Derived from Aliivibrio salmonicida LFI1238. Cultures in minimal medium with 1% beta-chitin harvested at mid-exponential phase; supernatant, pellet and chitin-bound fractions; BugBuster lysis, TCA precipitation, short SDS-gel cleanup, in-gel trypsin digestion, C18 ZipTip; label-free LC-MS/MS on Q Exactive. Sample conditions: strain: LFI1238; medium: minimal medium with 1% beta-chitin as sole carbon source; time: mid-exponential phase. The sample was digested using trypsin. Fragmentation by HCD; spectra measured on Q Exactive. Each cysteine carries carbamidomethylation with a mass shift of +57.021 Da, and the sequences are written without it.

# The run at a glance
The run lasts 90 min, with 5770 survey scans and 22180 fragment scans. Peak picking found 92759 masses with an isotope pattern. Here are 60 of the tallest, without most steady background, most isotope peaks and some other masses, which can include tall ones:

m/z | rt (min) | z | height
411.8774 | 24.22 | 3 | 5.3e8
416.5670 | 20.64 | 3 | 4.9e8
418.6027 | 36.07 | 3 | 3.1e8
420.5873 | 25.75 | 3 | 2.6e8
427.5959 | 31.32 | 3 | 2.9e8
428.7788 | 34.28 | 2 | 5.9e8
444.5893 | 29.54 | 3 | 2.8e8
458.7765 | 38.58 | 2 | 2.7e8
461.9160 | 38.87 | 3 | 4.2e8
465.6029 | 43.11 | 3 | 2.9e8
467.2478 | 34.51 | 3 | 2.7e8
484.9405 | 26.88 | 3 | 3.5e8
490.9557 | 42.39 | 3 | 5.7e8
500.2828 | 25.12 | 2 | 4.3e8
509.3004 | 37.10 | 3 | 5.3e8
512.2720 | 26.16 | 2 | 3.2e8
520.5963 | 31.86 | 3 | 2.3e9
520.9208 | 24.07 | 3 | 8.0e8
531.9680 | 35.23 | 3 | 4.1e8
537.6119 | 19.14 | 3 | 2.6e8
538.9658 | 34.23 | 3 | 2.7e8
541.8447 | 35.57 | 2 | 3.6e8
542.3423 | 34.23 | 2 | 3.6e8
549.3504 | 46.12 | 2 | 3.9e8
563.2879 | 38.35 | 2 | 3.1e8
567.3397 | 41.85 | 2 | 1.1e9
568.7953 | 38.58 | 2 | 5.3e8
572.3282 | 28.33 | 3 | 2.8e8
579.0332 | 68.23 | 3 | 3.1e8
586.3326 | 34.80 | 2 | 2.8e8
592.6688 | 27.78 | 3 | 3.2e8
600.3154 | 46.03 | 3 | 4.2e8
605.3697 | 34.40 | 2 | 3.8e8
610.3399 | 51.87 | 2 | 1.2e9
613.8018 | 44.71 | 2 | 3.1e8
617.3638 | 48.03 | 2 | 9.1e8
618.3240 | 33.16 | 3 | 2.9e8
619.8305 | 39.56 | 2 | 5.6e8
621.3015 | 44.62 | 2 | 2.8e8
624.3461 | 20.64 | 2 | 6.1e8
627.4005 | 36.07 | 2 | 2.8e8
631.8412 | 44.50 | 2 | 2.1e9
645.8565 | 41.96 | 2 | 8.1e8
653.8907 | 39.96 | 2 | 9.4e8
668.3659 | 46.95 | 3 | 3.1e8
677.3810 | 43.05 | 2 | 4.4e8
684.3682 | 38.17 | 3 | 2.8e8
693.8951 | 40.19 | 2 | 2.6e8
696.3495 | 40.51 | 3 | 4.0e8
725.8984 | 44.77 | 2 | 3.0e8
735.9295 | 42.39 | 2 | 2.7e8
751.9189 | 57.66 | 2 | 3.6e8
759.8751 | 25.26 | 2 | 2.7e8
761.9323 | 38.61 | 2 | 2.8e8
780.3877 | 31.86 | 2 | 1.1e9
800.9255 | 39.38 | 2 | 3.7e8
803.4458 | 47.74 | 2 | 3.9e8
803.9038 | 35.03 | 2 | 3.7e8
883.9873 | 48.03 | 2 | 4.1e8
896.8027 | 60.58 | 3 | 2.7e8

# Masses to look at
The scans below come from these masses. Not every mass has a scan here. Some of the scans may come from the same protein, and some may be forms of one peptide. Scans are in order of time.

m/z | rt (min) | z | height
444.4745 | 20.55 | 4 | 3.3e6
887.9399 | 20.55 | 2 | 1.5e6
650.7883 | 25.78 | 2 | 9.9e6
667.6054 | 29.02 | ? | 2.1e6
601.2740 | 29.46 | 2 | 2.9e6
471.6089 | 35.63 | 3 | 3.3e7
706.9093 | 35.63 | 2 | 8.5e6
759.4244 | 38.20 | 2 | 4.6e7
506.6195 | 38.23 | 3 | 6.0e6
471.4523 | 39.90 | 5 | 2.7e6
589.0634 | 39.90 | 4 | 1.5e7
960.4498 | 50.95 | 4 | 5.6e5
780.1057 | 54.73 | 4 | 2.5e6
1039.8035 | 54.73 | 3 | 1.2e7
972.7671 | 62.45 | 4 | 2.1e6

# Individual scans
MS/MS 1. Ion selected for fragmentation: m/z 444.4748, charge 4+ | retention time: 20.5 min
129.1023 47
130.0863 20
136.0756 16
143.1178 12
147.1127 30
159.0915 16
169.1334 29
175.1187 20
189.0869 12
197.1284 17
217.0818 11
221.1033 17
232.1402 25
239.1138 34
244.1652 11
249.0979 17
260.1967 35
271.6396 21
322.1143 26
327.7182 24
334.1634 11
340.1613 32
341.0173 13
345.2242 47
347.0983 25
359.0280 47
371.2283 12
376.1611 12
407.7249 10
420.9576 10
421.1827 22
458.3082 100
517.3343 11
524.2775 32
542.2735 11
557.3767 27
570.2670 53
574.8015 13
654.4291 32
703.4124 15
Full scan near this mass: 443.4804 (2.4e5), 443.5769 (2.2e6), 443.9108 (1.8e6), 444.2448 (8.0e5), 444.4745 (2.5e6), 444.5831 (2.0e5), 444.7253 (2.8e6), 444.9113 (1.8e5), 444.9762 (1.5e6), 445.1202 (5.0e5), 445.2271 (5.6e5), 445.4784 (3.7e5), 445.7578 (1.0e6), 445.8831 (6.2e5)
Fragment ions:
- 147.1127: y1 +K
- 260.1967: y2 +I
- 517.3343: y4 +KE
- 703.4124: y5 +W
- 524.2775: y8(2+) +SEQ
- 574.8015: y9(2+) +T
- 129.1023: y1-H2O
- 130.0863: y1-NH3
- 371.2283: y3-H2O
- 407.7249: y6-NH3(2+)
- 159.0915: immonium W
Hits:
1) NEHVFTSEQWKEIK | good, 90%
Protein: Exported protein (VSAL_II0968, B6ESN1)

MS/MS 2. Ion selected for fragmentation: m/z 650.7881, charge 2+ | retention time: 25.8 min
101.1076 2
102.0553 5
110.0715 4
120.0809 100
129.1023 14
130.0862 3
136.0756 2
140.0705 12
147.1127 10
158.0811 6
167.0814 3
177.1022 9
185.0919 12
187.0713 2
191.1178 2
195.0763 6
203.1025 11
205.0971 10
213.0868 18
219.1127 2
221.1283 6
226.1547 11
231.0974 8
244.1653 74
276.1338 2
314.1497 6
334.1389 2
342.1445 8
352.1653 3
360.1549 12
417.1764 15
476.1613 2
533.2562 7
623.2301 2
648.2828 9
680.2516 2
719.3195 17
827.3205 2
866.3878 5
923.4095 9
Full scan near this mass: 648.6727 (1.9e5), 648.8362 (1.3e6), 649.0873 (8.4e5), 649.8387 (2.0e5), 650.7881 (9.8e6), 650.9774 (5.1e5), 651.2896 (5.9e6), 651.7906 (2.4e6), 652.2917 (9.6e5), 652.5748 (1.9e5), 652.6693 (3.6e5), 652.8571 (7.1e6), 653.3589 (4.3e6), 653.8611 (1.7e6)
Fragment ions:
- 147.1127: y1 +K
- 244.1653: y2 +P
- 533.2562: y5 +SSD
- 648.2828: y6 +D
- 719.3195: y7 +A
- 866.3878: y8 +F
- 923.4095: y9 +G
- 231.0974: b2 +ET
- 129.1023: y1-H2O
- 130.0862: y1-NH3
- 226.1547: y2-H2O
- 213.0868: b2-H2O
- 360.1549: b3-H2O
- 417.1764: b4-H2O
- 102.0553: a1
- 203.1025: a2
- 177.1022: internal-FG-CO
- 187.0713: internal-AD
- 191.1178: internal-FA-CO
- 205.0971: internal-FG
- 219.1127: internal-FA
- 276.1338: internal-GFA
- 334.1389: internal-FAD
- 352.1653: internal-FGF
- 101.1076: immonium K
- 120.0809: immonium F
Hits:
1) ETFGFADSSDPK | firm, 99%
Protein: Exported protein (VSAL_II0968, B6ESN1)

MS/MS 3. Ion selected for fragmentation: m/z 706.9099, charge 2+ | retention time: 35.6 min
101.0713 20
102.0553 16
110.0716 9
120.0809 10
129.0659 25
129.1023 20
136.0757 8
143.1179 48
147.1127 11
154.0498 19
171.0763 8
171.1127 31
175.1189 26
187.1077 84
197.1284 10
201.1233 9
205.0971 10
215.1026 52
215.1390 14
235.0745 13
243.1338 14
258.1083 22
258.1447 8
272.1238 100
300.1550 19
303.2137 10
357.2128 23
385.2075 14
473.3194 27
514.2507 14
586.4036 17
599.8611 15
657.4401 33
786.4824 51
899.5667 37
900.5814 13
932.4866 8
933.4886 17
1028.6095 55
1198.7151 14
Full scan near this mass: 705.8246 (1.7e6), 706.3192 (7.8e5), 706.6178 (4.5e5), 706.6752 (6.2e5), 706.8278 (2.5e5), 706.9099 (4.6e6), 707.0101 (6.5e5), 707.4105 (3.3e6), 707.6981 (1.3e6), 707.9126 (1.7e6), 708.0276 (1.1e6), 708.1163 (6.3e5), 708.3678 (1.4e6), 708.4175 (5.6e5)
Fragment ions:
- 147.1127: y1 +K
- 303.2137: y2 +R
- 473.3194: y4 +AV
- 586.4036: y5 +I
- 657.4401: y6 +A
- 786.4824: y7 +E
- 899.5667: y8 +I
- 1028.6095: y9 +E
- 1198.7151: y11 +GI
- 599.8611: y11(2+)
- 215.1026: b2 +DV
- 272.1238: b3 +G
- 385.2075: b4 +I
- 514.2507: b5 +E
- 129.1023: y1-H2O
- 187.1077: a2
- 357.2128: a4
- 143.1179: internal-GI-CO
- 171.1127: internal-GI
- 215.1390: internal-IE-CO
- 243.1338: internal-IE
- 300.1550: internal-GIE
- 102.0553: immonium E
Hits:
1) DVGIEIEAIAVRK | firm, 99%
Protein: Endoribonuclease L-PSP (VSAL_I0517, B6EMC1)

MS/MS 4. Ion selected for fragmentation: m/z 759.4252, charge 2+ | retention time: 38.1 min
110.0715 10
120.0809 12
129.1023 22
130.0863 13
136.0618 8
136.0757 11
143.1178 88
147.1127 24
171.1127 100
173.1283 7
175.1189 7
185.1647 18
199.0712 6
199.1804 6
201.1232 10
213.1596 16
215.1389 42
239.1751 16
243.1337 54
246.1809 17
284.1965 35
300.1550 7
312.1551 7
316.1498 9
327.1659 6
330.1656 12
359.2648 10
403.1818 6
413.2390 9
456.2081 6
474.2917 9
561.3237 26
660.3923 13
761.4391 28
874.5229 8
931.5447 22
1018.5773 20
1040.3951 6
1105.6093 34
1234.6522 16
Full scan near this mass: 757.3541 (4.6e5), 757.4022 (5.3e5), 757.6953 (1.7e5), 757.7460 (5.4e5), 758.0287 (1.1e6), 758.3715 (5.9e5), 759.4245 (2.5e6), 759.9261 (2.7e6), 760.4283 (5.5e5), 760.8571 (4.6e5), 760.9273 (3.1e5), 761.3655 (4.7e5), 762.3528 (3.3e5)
Fragment ions:
- 147.1127: y1 +K
- 246.1809: y2 +V
- 359.2648: y3 +I
- 474.2917: y4 +D
- 561.3237: y5 +S
- 660.3923: y6 +V
- 761.4391: y7 +T
- 874.5229: y8 +L
- 931.5447: y9 +G
- 1018.5773: y10 +S
- 1105.6093: y11 +S
- 1234.6522: y12 +E
- 171.1127: b2 +AV
- 284.1965: b3 +I
- 413.2390: b4 +E
- 129.1023: y1-H2O
- 130.0863: y1-NH3
- 143.1178: a2
- 173.1283: internal-TV-CO
- 185.1647: internal-VI-CO
- 201.1232: internal-TV
- 213.1596: internal-VI
- 215.1389: internal-LT
- 243.1337: internal-IE
- 312.1551: internal-IES-H2O
- 316.1498: internal-SDI
- 330.1656: internal-IES
- 403.1818: internal-TVSD
Hits:
1) AVIESSGLTVSDIVK | firm, 99%
Protein: Endoribonuclease L-PSP (VSAL_I0517, B6EMC1)

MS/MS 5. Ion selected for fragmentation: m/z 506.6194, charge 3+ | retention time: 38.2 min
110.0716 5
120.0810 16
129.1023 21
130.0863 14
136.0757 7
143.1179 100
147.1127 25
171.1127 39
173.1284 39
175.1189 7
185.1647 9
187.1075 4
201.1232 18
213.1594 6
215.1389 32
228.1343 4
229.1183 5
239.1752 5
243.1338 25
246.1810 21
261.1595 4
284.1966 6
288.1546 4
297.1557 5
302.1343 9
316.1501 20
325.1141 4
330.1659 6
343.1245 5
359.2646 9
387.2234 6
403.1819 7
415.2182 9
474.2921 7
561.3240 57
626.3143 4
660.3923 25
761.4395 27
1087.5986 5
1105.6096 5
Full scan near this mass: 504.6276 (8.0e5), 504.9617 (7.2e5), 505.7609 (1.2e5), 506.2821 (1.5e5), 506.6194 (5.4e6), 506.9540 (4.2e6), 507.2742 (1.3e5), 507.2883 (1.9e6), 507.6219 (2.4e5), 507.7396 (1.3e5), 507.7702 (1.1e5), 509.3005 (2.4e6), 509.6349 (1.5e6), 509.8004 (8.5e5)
Same neutral mass as scan 4, in a different charge state and at about the same time. The peaks in common include scan 4's y1, y2, y3, y4, y5, y6, y7 and y11.
Fragment ions:
- 147.1127: y1 +K
- 246.1810: y2 +V
- 359.2646: y3 +I
- 474.2921: y4 +D
- 561.3240: y5 +S
- 660.3923: y6 +V
- 761.4395: y7 +T
- 1105.6096: y11
- 171.1127: b2 +AV
- 284.1966: b3 +I
- 129.1023: y1-H2O
- 130.0863: y1-NH3
- 1087.5986: y11-H2O
- 626.3143: b7-H2O
- 143.1179: a2
- 173.1284: internal-TV-CO
- 185.1647: internal-VI-CO
- 187.1075: internal-VS
- 201.1232: internal-TV
- 213.1594: internal-VI
- 215.1389: internal-LT
- 229.1183: internal-DI
- 243.1338: internal-IE
- 288.1546: internal-TVS
- 302.1343: internal-VSD
- 316.1501: internal-SDI
- 330.1659: internal-IES
- 403.1819: internal-TVSD
- 415.2182: internal-VSDI
Hits:
1) AVIESSGLTVSDIVK | firm, 99%
Protein: Endoribonuclease L-PSP (VSAL_I0517, B6EMC1)

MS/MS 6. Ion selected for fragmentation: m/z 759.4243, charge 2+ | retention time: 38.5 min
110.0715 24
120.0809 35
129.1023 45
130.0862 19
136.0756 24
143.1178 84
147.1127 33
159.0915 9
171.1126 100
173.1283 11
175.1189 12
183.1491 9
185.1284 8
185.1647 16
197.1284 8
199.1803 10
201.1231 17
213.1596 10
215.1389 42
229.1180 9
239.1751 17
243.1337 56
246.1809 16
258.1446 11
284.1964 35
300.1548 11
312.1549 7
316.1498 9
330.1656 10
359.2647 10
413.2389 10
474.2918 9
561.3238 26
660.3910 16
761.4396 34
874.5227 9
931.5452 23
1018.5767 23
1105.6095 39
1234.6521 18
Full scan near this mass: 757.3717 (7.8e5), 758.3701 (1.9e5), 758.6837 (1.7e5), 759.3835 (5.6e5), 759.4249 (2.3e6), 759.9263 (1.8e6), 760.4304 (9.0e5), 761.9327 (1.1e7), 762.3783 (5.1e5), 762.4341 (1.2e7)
Same precursor as scan 4 and at about the same time. Shared peaks include that scan's y5, y6, y7, y8, y9, y10, y11 and y12.
Fragment ions:
- 147.1127: y1 +K
- 246.1809: y2 +V
- 359.2647: y3 +I
- 474.2918: y4 +D
- 561.3238: y5 +S
- 660.3910: y6 +V
- 761.4396: y7 +T
- 874.5227: y8 +L
- 931.5452: y9 +G
- 1018.5767: y10 +S
- 1105.6095: y11 +S
- 1234.6521: y12 +E
- 171.1126: b2 +AV
- 284.1964: b3 +I
- 413.2389: b4 +E
- 129.1023: y1-H2O
- 130.0862: y1-NH3
- 143.1178: a2
- 173.1283: internal-TV-CO
- 185.1647: internal-VI-CO
- 197.1284: internal-LT-H2O
- 201.1231: internal-TV
- 213.1596: internal-VI
- 215.1389: internal-LT
- 229.1180: internal-DI
- 243.1337: internal-IE
- 258.1446: internal-SGL
- 312.1549: internal-IES-H2O
- 316.1498: internal-SDI
- 330.1656: internal-IES
Hits:
1) AVIESSGLTVSDIVK | firm, 99%
Protein: Endoribonuclease L-PSP (VSAL_I0517, B6EMC1)

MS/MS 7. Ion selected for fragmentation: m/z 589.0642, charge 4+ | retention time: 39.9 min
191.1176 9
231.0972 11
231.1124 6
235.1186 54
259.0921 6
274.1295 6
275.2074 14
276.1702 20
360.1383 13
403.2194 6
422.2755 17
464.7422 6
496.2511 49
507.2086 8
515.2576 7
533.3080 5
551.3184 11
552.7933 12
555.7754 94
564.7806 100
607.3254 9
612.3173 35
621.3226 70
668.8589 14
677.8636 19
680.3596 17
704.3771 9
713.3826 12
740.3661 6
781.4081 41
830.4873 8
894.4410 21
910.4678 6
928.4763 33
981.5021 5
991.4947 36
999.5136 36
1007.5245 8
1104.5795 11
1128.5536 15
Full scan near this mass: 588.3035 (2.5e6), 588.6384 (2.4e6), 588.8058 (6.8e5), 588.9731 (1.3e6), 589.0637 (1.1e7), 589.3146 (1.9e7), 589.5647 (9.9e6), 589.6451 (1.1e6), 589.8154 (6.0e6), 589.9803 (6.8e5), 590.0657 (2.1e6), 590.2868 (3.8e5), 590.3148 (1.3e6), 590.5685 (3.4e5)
Fragment ions:
- 275.2074: y2 +KK
- 422.2755: y3 +F
- 551.3184: y4 +E
- 680.3596: y5 +E
- 781.4081: y6 +T
- 928.4763: y7 +F
- 464.7422: y7(2+)
- 999.5136: y8 +A
- 235.1186: b2 +HP
- 1128.5536: b11
- 564.7806: b11(2+)
- 621.3226: b12(2+) +I
- 677.8636: b13(2+) +I
- 713.3826: b14(2+) +A
- 533.3080: y4-H2O
- 910.4678: y7-H2O
- 981.5021: y8-H2O
- 274.1295: b3-H2O
- 555.7754: b11-H2O(2+)
- 612.3173: b12-H2O(2+)
- 668.8589: b13-H2O(2+)
- 704.3771: b14-H2O(2+)
- 231.0972: internal-TE
- 259.0921: internal-EE
- 276.1702: internal-FK
- 360.1383: internal-TEE
- 507.2086: internal-FTEE
Hits:
1) HPGSRPPNVADIIAFTEEFKK | firm, 99%
Protein: Exported protein (VSAL_II0968, B6ESN1)

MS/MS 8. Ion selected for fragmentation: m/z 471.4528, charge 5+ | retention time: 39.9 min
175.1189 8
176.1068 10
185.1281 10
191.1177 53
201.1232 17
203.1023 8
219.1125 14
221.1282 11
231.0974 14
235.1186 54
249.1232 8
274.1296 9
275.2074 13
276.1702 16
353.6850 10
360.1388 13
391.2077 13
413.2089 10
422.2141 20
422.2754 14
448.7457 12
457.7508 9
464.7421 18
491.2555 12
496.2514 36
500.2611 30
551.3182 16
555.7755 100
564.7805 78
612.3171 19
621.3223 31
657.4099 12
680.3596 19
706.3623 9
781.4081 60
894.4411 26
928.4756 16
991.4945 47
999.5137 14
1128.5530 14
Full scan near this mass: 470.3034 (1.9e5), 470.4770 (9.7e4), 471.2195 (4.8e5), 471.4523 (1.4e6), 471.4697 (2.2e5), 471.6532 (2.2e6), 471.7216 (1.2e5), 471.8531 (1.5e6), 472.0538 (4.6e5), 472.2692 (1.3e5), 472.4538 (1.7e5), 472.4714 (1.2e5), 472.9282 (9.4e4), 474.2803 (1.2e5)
Same neutral mass as scan 7, at another charge and at about the same time. Recurring here: that scan's y2, y3, y4, y5, y6, y7, y7(2+) and y8.
Fragment ions:
- 275.2074: y2 +KK
- 422.2754: y3 +F
- 551.3182: y4 +E
- 680.3596: y5 +E
- 781.4081: y6 +T
- 391.2077: y6(2+)
- 928.4756: y7 +F
- 464.7421: y7(2+)
- 999.5137: y8 +A
- 500.2611: y8(2+)
- 235.1186: b2 +HP
- 422.2141: b8(2+)
- 1128.5530: b11 +VAD
- 564.7805: b11(2+)
- 621.3223: b12(2+) +I
- 491.2555: y8-H2O(2+)
- 274.1296: b3-H2O
- 413.2089: b8-H2O(2+)
- 555.7755: b11-H2O(2+)
- 612.3171: b12-H2O(2+)
- 185.1281: internal-IA
- 191.1177: internal-AF-CO
- 203.1023: internal-TE-CO
- 219.1125: internal-AF
- 221.1282: internal-FT-CO
- 231.0974: internal-TE
- 249.1232: internal-FT
- 276.1702: internal-FK
- 360.1388: internal-TEE
Hits:
1) HPGSRPPNVADIIAFTEEFKK | firm, 99%
Protein: Exported protein (VSAL_II0968, B6ESN1)

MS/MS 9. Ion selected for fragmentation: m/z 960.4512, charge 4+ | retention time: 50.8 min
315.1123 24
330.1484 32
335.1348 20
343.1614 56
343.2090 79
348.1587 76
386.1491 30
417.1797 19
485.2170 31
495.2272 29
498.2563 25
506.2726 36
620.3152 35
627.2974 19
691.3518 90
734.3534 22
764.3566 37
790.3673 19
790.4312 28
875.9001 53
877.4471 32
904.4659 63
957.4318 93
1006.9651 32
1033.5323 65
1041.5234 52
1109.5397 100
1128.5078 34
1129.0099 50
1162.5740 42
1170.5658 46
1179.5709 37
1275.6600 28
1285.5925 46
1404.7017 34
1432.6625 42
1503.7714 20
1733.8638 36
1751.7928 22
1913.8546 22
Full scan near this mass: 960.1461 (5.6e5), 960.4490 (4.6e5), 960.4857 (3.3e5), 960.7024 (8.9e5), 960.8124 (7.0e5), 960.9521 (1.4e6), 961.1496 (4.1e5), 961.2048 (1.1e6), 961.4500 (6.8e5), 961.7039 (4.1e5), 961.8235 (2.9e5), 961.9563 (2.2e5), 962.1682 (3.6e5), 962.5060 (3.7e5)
Fragment ions:
- 343.2090: y3 +PAR
- 506.2726: y4 +Y
- 620.3152: y5 +N
- 691.3518: y6 +A
- 904.4659: y8 +NV
- 1041.5234: y9 +H
- 1170.5658: y10 +E
- 1285.5925: y11 +D
- 1432.6625: y12 +F
- 790.3673: y13(2+) +F
- 875.9001: y15(2+) +GN
- 1913.8546: y16 +Y
- 957.4318: y16(2+)
- 1006.9651: y17(2+) +V
- 1128.5078: y19(2+) +NE
- 348.1587: b3 +M[+15.9949]TV
- 495.2272: b4 +F
- 1179.5709: b10
- 330.1484: b3-H2O
- 335.1348: internal-YGN
- 343.1614: internal-DLN
- 1129.0099: y19(2+)+i
Hits:
1) M[+15.9949]TVFVKDLNDFGTVNEVYGNFFDEHNVANYPAR | firm, 99%
Protein: Endoribonuclease L-PSP (VSAL_I0517, B6EMC1)
Probably mixed in: ILLSSM[+15.9949]PGCAVTEVEIEGVLHEYSTK (3+, m/z 960.15): y4 498.2563, y5 627.2974, y6 764.3566, y7 877.4471, y9 1033.5323, y10 1162.5740, y11 1275.6600, y12 1404.7017, y13 1503.7714, y15 1733.8638

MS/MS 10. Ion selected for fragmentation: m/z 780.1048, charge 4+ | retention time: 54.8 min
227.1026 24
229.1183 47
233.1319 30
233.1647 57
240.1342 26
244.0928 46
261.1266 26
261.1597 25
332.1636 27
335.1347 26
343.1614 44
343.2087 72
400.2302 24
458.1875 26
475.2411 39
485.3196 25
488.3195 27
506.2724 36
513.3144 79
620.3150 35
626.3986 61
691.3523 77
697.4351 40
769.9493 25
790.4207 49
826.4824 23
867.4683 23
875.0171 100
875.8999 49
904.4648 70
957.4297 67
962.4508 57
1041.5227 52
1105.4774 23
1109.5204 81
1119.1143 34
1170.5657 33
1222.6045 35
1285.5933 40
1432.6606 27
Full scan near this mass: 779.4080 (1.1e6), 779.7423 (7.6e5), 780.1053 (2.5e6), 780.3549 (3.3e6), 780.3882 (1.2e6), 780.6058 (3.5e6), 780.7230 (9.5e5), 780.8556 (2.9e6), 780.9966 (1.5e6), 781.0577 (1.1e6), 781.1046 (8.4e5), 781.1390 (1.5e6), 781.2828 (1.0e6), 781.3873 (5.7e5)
Compared with scan 9, the neutral mass is about 721.39 Da lighter. Shared peaks include scan 9's y6, y8, y9, y10, y11, y12, y15(2+) and y16(2+). Moved by the same mass: that scan's b10 to 458.1875 (b4 here).
Fragment ions:
- 343.2087: y3 +PAR
- 506.2724: y4 +Y
- 620.3150: y5 +N
- 691.3523: y6 +A
- 790.4207: y7 +V
- 904.4648: y8 +N
- 1041.5227: y9 +H
- 1170.5657: y10 +E
- 1285.5933: y11 +D
- 1432.6606: y12 +F
- 875.8999: y15(2+) +GNF
- 957.4297: y16(2+) +Y
- 229.1183: b2 +DL
- 343.1614: b3 +N
- 458.1875: b4 +D
- 1105.4774: b10
- 244.0928: internal-NE
- 335.1347: internal-YGN
Hits:
1) DLNDFGTVNEVYGNFFDEHNVANYPAR | firm, 99%
Protein: Endoribonuclease L-PSP (VSAL_I0517, B6EMC1)

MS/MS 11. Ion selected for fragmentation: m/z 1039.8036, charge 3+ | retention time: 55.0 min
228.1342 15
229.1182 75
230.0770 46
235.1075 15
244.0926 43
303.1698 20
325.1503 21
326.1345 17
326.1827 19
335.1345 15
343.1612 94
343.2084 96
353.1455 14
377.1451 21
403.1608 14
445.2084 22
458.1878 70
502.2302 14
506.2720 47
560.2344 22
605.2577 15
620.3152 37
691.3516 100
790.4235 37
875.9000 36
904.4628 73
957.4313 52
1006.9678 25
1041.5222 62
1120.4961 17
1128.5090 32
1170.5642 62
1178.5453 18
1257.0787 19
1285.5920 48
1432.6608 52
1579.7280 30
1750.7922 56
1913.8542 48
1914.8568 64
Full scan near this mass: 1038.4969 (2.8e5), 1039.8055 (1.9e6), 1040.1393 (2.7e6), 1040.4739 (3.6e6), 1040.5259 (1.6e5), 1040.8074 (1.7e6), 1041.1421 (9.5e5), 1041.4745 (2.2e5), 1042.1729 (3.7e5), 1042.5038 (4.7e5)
The same neutral mass as scan 10, at another charge and at about the same time. Shared peaks include scan 10's y7, y8, y9, y10, y11, y12, y15(2+) and y16(2+).
Fragment ions:
- 343.2084: y3 +PAR
- 506.2720: y4 +Y
- 620.3152: y5 +N
- 691.3516: y6 +A
- 790.4235: y7 +V
- 904.4628: y8 +N
- 1041.5222: y9 +H
- 1170.5642: y10 +E
- 1285.5920: y11 +D
- 1432.6608: y12 +F
- 1579.7280: y13 +F
- 1750.7922: y15 +GN
- 875.9000: y15(2+)
- 1913.8542: y16 +Y
- 957.4313: y16(2+)
- 1006.9678: y17(2+) +V
- 1128.5090: y19(2+) +NE
- 1257.0787: y22(2+) +GTV
- 229.1182: b2 +DL
- 343.1612: b3 +N
- 458.1878: b4 +D
- 605.2577: b5 +F
- 326.1827: y3-NH3
- 325.1503: b3-H2O
- 326.1345: b3-NH3
- 228.1342: internal-LN
- 230.0770: internal-ND
- 244.0926: internal-NE
- 335.1345: internal-YGN
- 377.1451: internal-NDF
- 1914.8568: y16+i
Hits:
1) DLNDFGTVNEVYGNFFDEHNVANYPAR | firm, 99%
Protein: Endoribonuclease L-PSP (VSAL_I0517, B6EMC1)

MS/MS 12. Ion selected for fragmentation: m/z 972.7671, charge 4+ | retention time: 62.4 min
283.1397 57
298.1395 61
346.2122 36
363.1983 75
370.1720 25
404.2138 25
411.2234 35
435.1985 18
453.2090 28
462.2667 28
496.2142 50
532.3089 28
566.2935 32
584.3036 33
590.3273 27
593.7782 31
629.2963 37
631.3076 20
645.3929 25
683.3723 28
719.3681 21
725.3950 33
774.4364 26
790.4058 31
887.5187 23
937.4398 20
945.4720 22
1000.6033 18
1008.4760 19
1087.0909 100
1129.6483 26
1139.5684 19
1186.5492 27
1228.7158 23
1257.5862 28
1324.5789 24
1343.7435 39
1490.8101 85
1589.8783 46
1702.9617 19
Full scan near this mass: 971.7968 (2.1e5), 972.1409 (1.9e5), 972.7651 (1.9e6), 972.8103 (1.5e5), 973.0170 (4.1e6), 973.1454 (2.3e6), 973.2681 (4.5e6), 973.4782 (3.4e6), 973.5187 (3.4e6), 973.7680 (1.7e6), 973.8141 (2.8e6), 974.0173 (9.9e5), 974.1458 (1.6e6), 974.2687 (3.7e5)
Fragment ions: nothing assigned
Hits: no reliable match

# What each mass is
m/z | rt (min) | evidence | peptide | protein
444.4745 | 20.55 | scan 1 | NEHVFTSEQWKEIK | Exported protein (B6ESN1)
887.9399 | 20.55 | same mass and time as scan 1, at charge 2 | NEHVFTSEQWKEIK | Exported protein (B6ESN1)
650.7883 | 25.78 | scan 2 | ETFGFADSSDPK | Exported protein (B6ESN1)
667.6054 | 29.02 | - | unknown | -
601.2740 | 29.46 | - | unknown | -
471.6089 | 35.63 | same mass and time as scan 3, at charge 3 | DVGIEIEAIAVRK | Endoribonuclease L-PSP (B6EMC1)
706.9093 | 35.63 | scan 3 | DVGIEIEAIAVRK | Endoribonuclease L-PSP (B6EMC1)
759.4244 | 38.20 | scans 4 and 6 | AVIESSGLTVSDIVK | Endoribonuclease L-PSP (B6EMC1)
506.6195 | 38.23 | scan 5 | AVIESSGLTVSDIVK | Endoribonuclease L-PSP (B6EMC1)
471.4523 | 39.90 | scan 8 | HPGSRPPNVADIIAFTEEFKK | Exported protein (B6ESN1)
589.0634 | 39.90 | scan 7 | HPGSRPPNVADIIAFTEEFKK | Exported protein (B6ESN1)
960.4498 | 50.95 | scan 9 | M[+15.9949]TVFVKDLNDFGTVNEVYGNFFDEHNVANYPAR | Endoribonuclease L-PSP (B6EMC1)
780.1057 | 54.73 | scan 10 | DLNDFGTVNEVYGNFFDEHNVANYPAR | Endoribonuclease L-PSP (B6EMC1)
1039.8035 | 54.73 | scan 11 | DLNDFGTVNEVYGNFFDEHNVANYPAR | Endoribonuclease L-PSP (B6EMC1)
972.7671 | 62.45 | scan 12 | unknown | -

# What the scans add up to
- Scans 1, 2, 7 and 8: 3 peptides of Exported protein (VSAL_II0968, B6ESN1). These scans cover residues 20-33, 50-70 and 83-94 of its 174 residues.
- Scans 3, 4, 5, 6, 9, 10 and 11: 4 peptides of Endoribonuclease L-PSP (VSAL_I0517, B6EMC1). These scans cover residues 59-106 and 117-129 of its 129 residues.